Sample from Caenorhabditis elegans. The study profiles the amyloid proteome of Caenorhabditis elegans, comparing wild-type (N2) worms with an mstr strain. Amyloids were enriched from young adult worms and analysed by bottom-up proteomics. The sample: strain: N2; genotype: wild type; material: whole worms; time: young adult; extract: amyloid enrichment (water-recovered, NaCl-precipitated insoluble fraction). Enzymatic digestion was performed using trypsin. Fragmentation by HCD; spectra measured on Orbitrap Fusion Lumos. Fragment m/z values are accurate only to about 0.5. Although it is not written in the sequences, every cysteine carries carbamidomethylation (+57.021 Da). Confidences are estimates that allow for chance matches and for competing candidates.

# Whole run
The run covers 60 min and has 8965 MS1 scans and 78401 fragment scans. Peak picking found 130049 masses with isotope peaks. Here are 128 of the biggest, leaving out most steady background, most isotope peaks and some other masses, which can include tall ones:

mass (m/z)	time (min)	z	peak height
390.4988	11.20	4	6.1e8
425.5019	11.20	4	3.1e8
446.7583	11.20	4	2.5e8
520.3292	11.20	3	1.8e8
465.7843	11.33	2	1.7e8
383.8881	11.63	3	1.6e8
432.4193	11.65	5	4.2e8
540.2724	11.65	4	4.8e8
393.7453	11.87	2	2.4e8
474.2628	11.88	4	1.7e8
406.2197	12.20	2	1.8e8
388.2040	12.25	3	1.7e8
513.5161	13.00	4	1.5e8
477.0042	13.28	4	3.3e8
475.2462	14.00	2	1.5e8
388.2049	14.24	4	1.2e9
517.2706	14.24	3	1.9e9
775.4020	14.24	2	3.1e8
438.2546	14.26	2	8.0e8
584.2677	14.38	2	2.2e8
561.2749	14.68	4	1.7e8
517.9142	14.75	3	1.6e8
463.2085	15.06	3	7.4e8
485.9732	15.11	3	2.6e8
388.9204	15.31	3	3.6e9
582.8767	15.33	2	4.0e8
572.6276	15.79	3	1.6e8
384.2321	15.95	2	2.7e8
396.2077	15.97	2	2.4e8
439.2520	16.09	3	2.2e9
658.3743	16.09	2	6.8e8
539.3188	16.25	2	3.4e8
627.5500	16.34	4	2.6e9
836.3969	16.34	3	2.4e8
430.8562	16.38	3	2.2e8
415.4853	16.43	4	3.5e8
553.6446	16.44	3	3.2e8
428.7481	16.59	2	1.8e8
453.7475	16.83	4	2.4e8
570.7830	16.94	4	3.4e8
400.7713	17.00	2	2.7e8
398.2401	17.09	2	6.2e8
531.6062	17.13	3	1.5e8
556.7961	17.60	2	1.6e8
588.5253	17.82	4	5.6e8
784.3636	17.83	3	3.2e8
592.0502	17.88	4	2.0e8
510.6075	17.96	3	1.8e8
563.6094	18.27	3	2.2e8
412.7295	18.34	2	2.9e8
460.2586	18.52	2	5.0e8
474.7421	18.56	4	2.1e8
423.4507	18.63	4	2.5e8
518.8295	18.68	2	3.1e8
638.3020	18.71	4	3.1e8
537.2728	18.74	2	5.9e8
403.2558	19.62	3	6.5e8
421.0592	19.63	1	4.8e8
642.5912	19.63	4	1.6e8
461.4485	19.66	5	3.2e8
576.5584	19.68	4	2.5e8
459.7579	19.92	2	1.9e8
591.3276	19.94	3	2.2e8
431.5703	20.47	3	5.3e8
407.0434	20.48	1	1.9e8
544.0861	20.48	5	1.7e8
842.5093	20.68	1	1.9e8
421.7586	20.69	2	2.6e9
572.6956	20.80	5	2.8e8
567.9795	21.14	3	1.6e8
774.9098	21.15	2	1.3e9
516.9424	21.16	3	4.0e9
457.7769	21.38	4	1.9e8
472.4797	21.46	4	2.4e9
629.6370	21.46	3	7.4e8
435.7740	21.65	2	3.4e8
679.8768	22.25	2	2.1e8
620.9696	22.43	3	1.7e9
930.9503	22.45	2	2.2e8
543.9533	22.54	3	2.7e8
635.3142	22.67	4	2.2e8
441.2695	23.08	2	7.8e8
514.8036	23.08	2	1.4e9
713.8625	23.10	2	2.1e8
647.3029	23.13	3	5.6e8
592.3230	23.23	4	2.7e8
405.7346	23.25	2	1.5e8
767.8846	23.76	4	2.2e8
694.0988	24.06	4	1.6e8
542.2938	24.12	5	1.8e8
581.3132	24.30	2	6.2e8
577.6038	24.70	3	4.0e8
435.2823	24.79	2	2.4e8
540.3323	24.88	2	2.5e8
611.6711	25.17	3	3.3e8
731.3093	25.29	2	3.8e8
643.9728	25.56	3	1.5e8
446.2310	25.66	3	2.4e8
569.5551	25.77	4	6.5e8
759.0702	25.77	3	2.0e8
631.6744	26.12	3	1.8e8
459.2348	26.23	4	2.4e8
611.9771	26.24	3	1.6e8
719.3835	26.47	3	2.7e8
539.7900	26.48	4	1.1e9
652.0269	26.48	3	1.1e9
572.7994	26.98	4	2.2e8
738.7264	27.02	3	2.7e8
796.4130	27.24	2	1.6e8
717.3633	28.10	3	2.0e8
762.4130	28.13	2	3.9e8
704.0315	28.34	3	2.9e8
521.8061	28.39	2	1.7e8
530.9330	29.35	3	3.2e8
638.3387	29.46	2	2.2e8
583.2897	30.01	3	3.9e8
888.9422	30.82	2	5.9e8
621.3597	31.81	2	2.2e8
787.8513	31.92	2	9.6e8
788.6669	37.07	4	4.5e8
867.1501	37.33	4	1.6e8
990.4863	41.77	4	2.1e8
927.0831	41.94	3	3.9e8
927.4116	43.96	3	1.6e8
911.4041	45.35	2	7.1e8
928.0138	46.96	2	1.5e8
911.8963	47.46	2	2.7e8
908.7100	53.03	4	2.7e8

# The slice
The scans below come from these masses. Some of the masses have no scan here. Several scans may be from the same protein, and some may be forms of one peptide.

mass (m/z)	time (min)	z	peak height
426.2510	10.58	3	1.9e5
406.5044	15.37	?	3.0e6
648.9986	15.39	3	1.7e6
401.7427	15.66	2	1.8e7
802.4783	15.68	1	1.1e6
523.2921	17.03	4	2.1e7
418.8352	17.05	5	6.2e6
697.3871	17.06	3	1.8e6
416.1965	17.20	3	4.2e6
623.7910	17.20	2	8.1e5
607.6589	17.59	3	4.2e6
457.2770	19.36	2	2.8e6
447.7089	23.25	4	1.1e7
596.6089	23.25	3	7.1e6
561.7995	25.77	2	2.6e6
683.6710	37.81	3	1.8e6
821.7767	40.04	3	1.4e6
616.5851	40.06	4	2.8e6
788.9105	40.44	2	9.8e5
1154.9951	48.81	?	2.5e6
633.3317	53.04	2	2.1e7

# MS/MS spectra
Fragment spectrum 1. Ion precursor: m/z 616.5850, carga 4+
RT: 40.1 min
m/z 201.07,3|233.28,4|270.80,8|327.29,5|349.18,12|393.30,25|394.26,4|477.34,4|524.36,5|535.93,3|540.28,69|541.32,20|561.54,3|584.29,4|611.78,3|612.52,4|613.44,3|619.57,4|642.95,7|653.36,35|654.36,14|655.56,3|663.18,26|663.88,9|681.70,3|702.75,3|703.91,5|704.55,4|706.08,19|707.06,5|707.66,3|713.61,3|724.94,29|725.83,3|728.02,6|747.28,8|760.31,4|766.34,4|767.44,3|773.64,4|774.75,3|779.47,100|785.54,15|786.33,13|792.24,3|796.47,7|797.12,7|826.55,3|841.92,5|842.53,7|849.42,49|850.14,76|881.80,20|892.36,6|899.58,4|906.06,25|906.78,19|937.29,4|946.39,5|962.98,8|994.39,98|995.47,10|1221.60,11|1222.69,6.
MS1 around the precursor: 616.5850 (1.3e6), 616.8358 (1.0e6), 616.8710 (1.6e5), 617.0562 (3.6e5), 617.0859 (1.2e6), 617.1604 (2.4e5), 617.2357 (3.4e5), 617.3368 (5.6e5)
Interpreted peaks:
393.30  y3
540.28  y4
270.80  y4^2
653.36  y5
327.29  y5^2
796.47  y14^2
881.80  y16^2
994.39  y18^2
663.18  y18^3
706.08  y19^3
724.94  y20^3
779.47  y21^3
349.18  b4
477.34  b5
849.42  b17^2
906.06  b18^2
394.26  y3 13C
541.32  y4 13C
654.36  y5 13C
Sequence: GAYGKPQGLVARVDIGDILFSMR
Conf.: 0.99
Protein: Large ribosomal subunit protein uL16 (rpl-10L, Q09533)

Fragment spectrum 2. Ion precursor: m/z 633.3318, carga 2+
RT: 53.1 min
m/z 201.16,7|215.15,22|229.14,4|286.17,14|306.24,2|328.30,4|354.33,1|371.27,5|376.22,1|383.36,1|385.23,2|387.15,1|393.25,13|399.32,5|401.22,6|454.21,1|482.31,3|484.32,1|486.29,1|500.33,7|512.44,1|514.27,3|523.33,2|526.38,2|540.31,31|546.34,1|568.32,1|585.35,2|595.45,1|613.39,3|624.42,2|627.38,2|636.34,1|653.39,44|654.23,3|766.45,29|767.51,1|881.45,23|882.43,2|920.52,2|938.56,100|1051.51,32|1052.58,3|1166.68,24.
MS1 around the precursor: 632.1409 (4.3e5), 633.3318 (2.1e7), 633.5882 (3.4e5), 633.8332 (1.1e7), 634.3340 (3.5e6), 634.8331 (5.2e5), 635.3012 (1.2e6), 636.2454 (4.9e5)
Compared with scan 1, the neutral mass is about 1197.66 Da lighter. The peaks in common include scan 1's y3, y4 and y5.
Interpreted peaks:
306.24  y2
393.25  y3
540.31  y4
653.39  y5
766.45  y6
881.45  y7
938.56  y8
1051.51  y9
526.38  y9^2
1166.68  y10
215.15  b2
328.30  b3
385.23  b4
500.33  b5
613.39  b6
920.52  y8-18
482.31  b5-18
654.23  y5 13C
767.51  y6 13C
882.43  y7 13C
1052.58  y9 13C
Sequence: VDIGDILFSMR
Conf.: 0.99
Protein: Large ribosomal subunit protein uL16 (rpl-10L, Q09533)

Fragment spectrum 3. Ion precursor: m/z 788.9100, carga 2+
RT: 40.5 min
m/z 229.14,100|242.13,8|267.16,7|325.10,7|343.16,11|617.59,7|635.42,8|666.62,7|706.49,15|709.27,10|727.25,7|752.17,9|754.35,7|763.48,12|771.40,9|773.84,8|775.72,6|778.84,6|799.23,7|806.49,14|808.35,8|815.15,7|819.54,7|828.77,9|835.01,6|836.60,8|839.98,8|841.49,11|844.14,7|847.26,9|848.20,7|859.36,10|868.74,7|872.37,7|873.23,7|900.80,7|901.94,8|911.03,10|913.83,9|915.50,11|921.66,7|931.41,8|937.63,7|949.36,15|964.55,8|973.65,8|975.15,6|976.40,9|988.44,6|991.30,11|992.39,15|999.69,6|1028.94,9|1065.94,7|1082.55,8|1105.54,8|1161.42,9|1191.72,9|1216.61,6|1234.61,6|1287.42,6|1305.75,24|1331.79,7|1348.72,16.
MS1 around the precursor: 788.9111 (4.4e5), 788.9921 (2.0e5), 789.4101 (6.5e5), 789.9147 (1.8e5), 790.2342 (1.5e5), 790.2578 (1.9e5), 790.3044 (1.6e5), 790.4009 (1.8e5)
Interpreted peaks:
229.14  y2
343.16  y3
771.40  y6
267.16  b2
635.42  b6
806.49  b7
992.39  b8
1105.54  b9
1234.61  b10
1348.72  b11
325.10  y3-18
754.35  y6-17
1216.61  b10-18
964.55  a8
Sequence: EHGPLTK(carb)WIENPI
Conf.: 0.90
Protein: Large ribosomal subunit protein uL16 (rpl-10L, Q09533)

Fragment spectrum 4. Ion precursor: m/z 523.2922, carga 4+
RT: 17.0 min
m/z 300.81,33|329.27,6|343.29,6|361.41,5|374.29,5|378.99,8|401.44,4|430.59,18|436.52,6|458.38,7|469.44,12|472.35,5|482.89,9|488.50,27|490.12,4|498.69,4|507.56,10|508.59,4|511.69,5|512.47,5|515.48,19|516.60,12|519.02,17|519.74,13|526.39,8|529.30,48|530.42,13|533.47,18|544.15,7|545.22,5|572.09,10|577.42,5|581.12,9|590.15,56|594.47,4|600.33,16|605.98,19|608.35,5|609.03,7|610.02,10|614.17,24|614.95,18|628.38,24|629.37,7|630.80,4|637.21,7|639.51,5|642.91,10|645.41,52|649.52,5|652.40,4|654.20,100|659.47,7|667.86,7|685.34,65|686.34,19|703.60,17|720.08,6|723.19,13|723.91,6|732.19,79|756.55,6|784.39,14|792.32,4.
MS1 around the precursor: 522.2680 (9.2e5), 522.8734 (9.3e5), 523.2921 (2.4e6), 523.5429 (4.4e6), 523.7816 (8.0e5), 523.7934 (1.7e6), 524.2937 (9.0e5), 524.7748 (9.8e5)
Interpreted peaks:
361.41  y3
458.38  y4
652.40  y6
533.47  y9^2
590.15  y10^2
654.20  y11^2
703.60  y12^2
732.19  y13^2
472.35  b4
529.30  b5
628.38  b6
685.34  b7
784.39  b8
329.27  a3
600.33  a6
469.44  y8^2 or y12^3
519.02  p-18^4
530.42  b5 13C
629.37  b6 13C
686.34  b7 13C
Sequence: LRSDGVGVQLQREHGPLTK
Conf.: 0.99
Protein: Large ribosomal subunit protein uL16 (rpl-10L, Q09533)

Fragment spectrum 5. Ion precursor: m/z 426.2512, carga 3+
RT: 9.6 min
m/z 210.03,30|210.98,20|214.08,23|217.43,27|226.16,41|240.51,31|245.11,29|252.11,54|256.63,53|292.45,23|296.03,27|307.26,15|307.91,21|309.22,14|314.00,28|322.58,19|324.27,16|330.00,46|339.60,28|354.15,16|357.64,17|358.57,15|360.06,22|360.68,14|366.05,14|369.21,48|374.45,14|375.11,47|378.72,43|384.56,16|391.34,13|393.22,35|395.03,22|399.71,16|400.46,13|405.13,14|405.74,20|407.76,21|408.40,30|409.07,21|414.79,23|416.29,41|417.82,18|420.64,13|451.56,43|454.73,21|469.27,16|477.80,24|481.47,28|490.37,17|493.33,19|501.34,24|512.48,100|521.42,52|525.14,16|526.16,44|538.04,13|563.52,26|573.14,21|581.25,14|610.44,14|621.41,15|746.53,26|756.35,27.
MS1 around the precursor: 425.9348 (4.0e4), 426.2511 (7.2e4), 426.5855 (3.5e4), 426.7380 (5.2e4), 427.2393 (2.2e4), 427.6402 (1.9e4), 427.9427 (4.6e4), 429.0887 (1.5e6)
Interpreted peaks:
375.11  y3
512.48  y4
756.35  y6
378.72  y6^2
521.42  b4
501.34  b8^2
420.64  p-18^3
Sequence: VRKHPFHVTR
Conf.: 0.75
Protein: Large ribosomal subunit protein uL16 (rpl-10L, Q09533), if the peptide is right

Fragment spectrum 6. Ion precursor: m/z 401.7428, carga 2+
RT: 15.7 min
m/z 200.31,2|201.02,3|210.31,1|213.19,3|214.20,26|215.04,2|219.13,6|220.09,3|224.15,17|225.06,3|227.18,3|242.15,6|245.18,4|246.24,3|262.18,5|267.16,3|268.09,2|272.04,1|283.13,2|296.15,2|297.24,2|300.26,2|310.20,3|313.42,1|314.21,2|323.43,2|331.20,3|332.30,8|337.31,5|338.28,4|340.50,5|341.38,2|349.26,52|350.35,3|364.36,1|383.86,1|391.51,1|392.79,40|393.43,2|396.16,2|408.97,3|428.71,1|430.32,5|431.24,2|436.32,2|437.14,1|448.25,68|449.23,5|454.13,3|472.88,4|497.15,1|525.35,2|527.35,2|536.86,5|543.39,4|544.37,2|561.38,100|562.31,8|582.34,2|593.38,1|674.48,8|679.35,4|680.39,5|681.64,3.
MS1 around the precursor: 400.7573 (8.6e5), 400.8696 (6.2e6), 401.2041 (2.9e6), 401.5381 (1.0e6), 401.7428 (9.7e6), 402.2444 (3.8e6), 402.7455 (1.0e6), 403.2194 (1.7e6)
Interpreted peaks:
262.18  y2
349.26  y3
448.25  y4
561.38  y5
674.48  y6
242.15  b2
245.18  y2-17
331.20  y3-18
332.30  y3-17
430.32  y4-18
543.39  y5-18
224.15  b2-18
337.31  b3-18
436.32  b4-18
214.20  a2
392.79  p-18^2
350.35  y3 13C
449.23  y4 13C
562.31  y5 13C
Sequence: QIIVSSR
Conf.: 0.99
Protein: Large ribosomal subunit protein uL16 (rpl-10L, Q09533)

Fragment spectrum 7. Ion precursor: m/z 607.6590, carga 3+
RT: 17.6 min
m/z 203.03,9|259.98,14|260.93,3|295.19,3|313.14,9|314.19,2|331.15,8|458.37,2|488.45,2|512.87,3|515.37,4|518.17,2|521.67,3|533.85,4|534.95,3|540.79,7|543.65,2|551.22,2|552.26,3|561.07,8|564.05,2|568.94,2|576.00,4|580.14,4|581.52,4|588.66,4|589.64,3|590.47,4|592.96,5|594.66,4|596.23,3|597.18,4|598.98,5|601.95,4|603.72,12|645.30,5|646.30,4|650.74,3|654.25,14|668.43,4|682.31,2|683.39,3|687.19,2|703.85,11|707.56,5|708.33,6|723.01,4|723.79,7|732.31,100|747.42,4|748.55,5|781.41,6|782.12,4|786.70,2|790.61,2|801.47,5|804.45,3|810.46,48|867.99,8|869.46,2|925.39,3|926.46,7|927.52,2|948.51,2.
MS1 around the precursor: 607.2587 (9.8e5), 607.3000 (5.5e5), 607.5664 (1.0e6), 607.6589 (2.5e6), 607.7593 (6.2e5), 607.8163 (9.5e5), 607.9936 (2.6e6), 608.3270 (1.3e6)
Against scan 4, this peptide measures about 269.18 Da lighter. Shared peaks include scan 4's y4, y12^2 and y13^2. Shifted by that mass: that scan's b4 to 203.03 (b2 here), b5 to 259.98 (b3 here).
Interpreted peaks:
458.37  y4
703.85  y12^2
732.31  y13^2
203.03  b2
259.98  b3
313.14  y8^3 or b7-18^2
654.25  y11^2 or b12^2
Sequence: SDGVGVQLQREHGPLTK
Conf.: 0.99
Protein: Large ribosomal subunit protein uL16 (rpl-10L, Q09533)

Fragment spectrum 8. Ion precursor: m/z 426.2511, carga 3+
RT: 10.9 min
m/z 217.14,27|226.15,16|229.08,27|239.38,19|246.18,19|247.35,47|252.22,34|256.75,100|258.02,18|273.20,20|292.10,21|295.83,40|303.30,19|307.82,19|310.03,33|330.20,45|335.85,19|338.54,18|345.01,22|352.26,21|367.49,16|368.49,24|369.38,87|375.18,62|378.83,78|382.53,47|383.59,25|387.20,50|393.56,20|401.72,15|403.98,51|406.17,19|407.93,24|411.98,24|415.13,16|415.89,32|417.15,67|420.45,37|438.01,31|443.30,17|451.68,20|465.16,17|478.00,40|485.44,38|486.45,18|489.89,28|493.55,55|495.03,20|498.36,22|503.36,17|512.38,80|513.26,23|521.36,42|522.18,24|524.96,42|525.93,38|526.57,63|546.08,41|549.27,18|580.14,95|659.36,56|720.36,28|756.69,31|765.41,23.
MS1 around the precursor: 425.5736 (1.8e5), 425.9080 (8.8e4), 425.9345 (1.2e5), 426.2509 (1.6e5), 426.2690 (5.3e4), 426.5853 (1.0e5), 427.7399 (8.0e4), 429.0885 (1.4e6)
Interpreted peaks:
375.18  y3
512.38  y4
659.36  y5
330.20  y5^2
378.83  y6^2
521.36  b4
310.03  b5^2
765.41  b6
451.68  b7^2
503.36  b4-18
420.45  p-18^3
513.26  y4 13C
Sequence: VRKHPFHVTR
Conf.: 0.50
Protein: Large ribosomal subunit protein uL16 (rpl-10L, Q09533), if the peptide is right

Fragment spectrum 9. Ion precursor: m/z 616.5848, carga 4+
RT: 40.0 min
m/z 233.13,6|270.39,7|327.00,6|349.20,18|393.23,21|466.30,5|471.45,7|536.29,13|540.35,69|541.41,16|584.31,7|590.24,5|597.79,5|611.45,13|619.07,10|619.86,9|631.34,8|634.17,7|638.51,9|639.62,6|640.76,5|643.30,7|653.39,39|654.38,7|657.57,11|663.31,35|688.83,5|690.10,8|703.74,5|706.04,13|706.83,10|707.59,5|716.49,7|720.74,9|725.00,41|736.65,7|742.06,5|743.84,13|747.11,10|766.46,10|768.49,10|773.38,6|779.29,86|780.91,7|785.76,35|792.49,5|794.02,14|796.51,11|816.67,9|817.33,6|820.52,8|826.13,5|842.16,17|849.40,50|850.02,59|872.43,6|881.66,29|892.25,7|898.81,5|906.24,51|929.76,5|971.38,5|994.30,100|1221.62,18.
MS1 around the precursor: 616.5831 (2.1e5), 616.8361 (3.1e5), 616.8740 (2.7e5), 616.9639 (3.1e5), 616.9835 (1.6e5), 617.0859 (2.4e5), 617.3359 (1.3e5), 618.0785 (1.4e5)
The same precursor as scan 1 and at about the same time. The peaks in common include that scan's y5, y14^2, y16^2, y18^2, y18^3, y19^3, y20^3 and y21^3.
Interpreted peaks:
393.23  y3
540.35  y4
653.39  y5
766.46  y6
747.11  y13^2
796.51  y14^2
881.66  y16^2
994.30  y18^2
663.31  y18^3
706.04  y19^3
725.00  y20^3
779.29  y21^3
349.20  b4
849.40  b17^2
906.24  b18^2
541.41  y4 13C
654.38  y5 13C
Sequence: GAYGKPQGLVARVDIGDILFSMR
Conf.: 0.99
Protein: Large ribosomal subunit protein uL16 (rpl-10L, Q09533)

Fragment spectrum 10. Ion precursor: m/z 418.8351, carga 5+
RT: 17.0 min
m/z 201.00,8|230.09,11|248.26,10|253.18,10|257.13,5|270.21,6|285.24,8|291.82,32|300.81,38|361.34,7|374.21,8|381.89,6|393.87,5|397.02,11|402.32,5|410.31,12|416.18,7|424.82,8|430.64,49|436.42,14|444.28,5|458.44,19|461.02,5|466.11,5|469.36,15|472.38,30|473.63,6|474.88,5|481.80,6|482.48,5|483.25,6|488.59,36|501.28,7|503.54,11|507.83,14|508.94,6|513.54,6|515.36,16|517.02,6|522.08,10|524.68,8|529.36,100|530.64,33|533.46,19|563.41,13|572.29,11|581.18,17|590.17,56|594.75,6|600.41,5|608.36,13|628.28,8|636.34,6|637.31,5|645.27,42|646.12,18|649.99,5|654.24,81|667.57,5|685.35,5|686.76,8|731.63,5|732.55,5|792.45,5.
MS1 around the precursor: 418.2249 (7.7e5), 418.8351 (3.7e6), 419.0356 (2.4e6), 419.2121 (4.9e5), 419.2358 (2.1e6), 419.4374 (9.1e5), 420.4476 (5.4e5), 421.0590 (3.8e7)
Same neutral mass as scan 4, in a different charge state and at about the same time. The peaks in common include scan 4's b4, b5, b7, y3, y4, y9^2, y10^2 and y11^2.
Interpreted peaks:
248.26  y2
361.34  y3
458.44  y4
515.36  y5
533.46  y9^2
590.17  y10^2
654.24  y11^2
436.42  y11^3
488.59  y13^3
270.21  b2
472.38  b4
529.36  b5
685.35  b7
513.54  b10^2
253.18  b2-17
230.09  y4^2 or y2-18
469.36  y8^2 or y12^3
Sequence: LRSDGVGVQLQREHGPLTK
Conf.: 0.99
Protein: Large ribosomal subunit protein uL16 (rpl-10L, Q09533)

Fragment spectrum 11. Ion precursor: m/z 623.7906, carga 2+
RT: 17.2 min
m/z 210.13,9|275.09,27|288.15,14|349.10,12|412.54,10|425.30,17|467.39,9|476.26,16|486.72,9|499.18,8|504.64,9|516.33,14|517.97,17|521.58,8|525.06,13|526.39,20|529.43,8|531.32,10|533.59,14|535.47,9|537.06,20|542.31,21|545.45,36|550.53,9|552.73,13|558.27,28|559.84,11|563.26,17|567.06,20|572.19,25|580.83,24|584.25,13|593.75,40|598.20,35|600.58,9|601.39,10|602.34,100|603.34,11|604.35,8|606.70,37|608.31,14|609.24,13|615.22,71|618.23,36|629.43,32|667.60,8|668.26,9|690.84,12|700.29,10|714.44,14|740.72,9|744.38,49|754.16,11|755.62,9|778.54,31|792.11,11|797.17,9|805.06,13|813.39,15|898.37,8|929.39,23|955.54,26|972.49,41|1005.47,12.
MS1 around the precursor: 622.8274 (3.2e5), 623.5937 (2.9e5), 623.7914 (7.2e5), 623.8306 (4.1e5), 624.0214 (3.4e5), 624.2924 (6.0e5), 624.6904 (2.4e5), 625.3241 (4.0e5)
Interpreted peaks:
288.15  y2
425.30  y3
572.19  y4
629.43  y5
744.38  y6
972.49  y8
486.72  y8^2
275.09  b2
618.23  b5
615.22  p-18^2
Sequence: NCGK(carb)DGFHLR
Conf.: 0.90
Protein: Large ribosomal subunit protein uL16 (rpl-10L, Q09533)

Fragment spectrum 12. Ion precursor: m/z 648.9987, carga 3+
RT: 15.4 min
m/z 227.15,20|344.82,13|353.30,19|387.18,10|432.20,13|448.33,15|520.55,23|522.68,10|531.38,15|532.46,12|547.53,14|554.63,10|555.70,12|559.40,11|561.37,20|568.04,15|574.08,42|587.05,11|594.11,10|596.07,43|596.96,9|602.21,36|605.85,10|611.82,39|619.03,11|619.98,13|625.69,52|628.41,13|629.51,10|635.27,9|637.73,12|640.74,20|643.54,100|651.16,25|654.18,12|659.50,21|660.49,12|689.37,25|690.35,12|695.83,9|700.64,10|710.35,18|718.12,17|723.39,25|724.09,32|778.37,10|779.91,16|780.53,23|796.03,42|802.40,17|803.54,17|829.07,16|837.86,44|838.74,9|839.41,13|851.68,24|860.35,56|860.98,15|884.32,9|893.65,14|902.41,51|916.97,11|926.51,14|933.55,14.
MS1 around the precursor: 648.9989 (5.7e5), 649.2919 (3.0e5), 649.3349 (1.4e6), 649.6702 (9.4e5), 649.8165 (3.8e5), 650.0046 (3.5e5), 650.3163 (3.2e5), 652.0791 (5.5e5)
Interpreted peaks:
432.20  y3
561.37  y4
689.37  y5
802.40  y6
933.55  y7
531.38  y8^2
659.50  y10^2
723.39  y11^2
779.91  y12^2
837.86  y13^2
902.41  y14^2
625.69  y15^3
387.18  b4
628.41  b6
884.32  b8
690.35  y5 13C
Sequence: AAEDLKQQQMLKEQER
Conf.: 0.99
Protein: Troponin I 4 (tni-4, O44572) (or a close relative)

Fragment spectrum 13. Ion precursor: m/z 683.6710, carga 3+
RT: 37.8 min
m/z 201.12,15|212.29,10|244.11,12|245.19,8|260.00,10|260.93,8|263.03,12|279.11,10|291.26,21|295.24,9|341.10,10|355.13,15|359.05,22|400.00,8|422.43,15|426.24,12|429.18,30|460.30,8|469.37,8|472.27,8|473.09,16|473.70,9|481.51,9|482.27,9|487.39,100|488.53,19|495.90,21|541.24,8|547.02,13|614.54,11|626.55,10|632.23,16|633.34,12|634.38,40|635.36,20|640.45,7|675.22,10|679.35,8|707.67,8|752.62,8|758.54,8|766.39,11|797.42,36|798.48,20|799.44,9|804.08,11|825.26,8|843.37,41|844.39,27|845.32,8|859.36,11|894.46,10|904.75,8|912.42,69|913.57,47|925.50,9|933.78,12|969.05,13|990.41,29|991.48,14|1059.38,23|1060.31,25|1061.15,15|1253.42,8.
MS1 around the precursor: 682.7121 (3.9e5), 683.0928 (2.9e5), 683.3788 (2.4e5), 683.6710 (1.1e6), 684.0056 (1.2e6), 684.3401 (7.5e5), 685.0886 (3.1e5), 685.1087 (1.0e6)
Interpreted peaks:
291.26  y3
487.39  y5
244.11  y5^2
634.38  y6
797.42  y7
912.42  y8
1059.38  y9
201.12  b2
632.23  b6
843.37  b8
422.43  b8^2
990.41  b9
495.90  b9^2
469.37  y5-18
894.46  y8-18
426.24  b4-18
825.26  b8-18
488.53  y5 13C
635.36  y6 13C
798.48  y7 13C
844.39  b8 13C
913.57  y8 13C
991.48  b9 13C
Sequence: LSDKSTPNFFDYFPVGSK
Conf.: 0.99
Protein: Calnexin (cnx-1, P34652)

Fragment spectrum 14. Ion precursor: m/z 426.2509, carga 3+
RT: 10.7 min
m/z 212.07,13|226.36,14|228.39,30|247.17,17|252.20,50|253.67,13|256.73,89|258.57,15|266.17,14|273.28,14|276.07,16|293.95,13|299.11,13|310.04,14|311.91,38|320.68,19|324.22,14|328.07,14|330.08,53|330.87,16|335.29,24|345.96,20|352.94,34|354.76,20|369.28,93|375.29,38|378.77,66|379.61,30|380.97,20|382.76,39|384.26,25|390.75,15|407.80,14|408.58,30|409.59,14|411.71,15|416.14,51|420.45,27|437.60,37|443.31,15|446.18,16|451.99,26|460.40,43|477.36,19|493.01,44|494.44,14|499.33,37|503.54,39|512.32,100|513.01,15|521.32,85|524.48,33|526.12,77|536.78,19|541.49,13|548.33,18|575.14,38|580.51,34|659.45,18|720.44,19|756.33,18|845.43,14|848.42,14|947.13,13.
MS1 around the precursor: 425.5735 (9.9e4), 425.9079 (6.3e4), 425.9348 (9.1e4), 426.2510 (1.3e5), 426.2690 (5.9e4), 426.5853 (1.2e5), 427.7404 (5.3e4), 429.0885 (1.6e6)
Interpreted peaks:
276.07  y2
375.29  y3
512.32  y4
256.73  y4^2
659.45  y5
330.08  y5^2
756.33  y6
378.77  y6^2
384.26  b3
521.32  b4
310.04  b5^2
451.99  b7^2
420.45  p-18^3
Sequence: VRKHPFHVTR
Conf.: 0.85
Protein: Large ribosomal subunit protein uL16 (rpl-10L, Q09533)

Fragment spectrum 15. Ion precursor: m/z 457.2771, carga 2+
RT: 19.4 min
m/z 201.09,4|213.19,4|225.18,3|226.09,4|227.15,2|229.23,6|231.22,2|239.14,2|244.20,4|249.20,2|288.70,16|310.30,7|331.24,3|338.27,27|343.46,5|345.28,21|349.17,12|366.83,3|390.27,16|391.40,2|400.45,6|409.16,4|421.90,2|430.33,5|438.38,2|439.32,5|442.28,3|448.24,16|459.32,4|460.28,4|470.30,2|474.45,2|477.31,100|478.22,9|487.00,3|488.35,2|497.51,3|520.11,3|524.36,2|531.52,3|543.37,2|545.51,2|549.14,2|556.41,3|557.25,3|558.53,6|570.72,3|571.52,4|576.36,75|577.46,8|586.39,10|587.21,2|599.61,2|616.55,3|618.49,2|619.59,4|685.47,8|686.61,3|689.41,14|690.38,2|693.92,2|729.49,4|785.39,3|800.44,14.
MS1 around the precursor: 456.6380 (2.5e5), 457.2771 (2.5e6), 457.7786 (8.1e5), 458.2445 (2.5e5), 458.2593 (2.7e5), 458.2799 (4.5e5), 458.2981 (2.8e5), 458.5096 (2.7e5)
Interpreted peaks:
390.27  y3
477.31  y4
576.36  y5
288.70  y5^2
689.41  y6
345.28  y6^2
225.18  b2
338.27  b3
524.36  b5
459.32  y4-18
310.30  a3
448.24  p-18^2
391.40  y3 13C
478.22  y4 13C
577.46  y5 13C
690.38  y6 13C
Sequence: (pyro)-QIIVSSRK
Conf.: 0.75
Protein: Large ribosomal subunit protein uL16 (rpl-10L, Q09533), if the peptide is right

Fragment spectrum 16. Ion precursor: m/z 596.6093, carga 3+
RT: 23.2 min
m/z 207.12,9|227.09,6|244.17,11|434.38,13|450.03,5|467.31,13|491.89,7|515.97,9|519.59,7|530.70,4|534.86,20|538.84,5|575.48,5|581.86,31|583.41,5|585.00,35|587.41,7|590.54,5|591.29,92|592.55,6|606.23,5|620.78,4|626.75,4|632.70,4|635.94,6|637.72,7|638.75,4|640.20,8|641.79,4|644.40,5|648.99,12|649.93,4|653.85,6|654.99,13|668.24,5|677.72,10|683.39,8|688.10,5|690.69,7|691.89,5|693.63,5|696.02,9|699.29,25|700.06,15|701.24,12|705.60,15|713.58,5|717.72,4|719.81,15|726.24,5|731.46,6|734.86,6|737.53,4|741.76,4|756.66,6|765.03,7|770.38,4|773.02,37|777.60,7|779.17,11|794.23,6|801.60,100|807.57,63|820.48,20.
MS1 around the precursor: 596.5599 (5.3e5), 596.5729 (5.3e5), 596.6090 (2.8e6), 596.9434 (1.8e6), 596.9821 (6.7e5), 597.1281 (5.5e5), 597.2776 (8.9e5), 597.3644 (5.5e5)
Interpreted peaks:
467.31  y3
434.38  y6^2
491.89  y7^2
585.00  y8^2
648.99  y9^2
699.29  y10^2
773.02  y11^2
515.97  y11^3
801.60  y12^2
534.86  y12^3
244.17  b2
807.57  b12^2
Sequence: WGFTKWDREDYER
Conf.: 0.99
Protein: Large ribosomal subunit protein uL16 (rpl-10L, Q09533)

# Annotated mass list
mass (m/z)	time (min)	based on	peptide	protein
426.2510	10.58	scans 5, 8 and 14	VRKHPFHVTR	rpl-10L
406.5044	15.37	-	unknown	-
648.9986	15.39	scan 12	AAEDLKQQQMLKEQER	tni-4 (or a close relative)
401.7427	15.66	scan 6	QIIVSSR	rpl-10L
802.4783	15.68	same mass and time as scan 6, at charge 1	QIIVSSR	rpl-10L
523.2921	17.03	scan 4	LRSDGVGVQLQREHGPLTK	rpl-10L
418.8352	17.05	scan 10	LRSDGVGVQLQREHGPLTK	rpl-10L
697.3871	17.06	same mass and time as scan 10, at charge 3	LRSDGVGVQLQREHGPLTK	rpl-10L
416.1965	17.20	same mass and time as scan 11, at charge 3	NCGK(carb)DGFHLR	rpl-10L
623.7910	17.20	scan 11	NCGK(carb)DGFHLR	rpl-10L
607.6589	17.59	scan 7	SDGVGVQLQREHGPLTK	rpl-10L
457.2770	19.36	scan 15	(pyro)-QIIVSSRK (uncertain)	rpl-10L, if the peptide is right
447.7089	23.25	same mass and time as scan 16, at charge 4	WGFTKWDREDYER	rpl-10L
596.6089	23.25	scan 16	WGFTKWDREDYER	rpl-10L
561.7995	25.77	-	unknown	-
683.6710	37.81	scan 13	LSDKSTPNFFDYFPVGSK	cnx-1
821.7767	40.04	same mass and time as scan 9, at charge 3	GAYGKPQGLVARVDIGDILFSMR	rpl-10L
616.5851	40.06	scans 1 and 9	GAYGKPQGLVARVDIGDILFSMR	rpl-10L
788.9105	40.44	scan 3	EHGPLTK(carb)WIENPI	rpl-10L
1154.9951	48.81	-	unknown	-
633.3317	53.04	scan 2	VDIGDILFSMR	rpl-10L

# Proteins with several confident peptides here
- Scans 1, 2, 3, 4, 6, 7, 9, 10, 11, 14 and 16: 9 peptides of Large ribosomal subunit protein uL16 (rpl-10L, Q09533). These scans cover residues 79-98, 117-139, 163-169, 171-183 and 190-214 of its 214 residues. Scans 5, 8 and 15 may belong here too.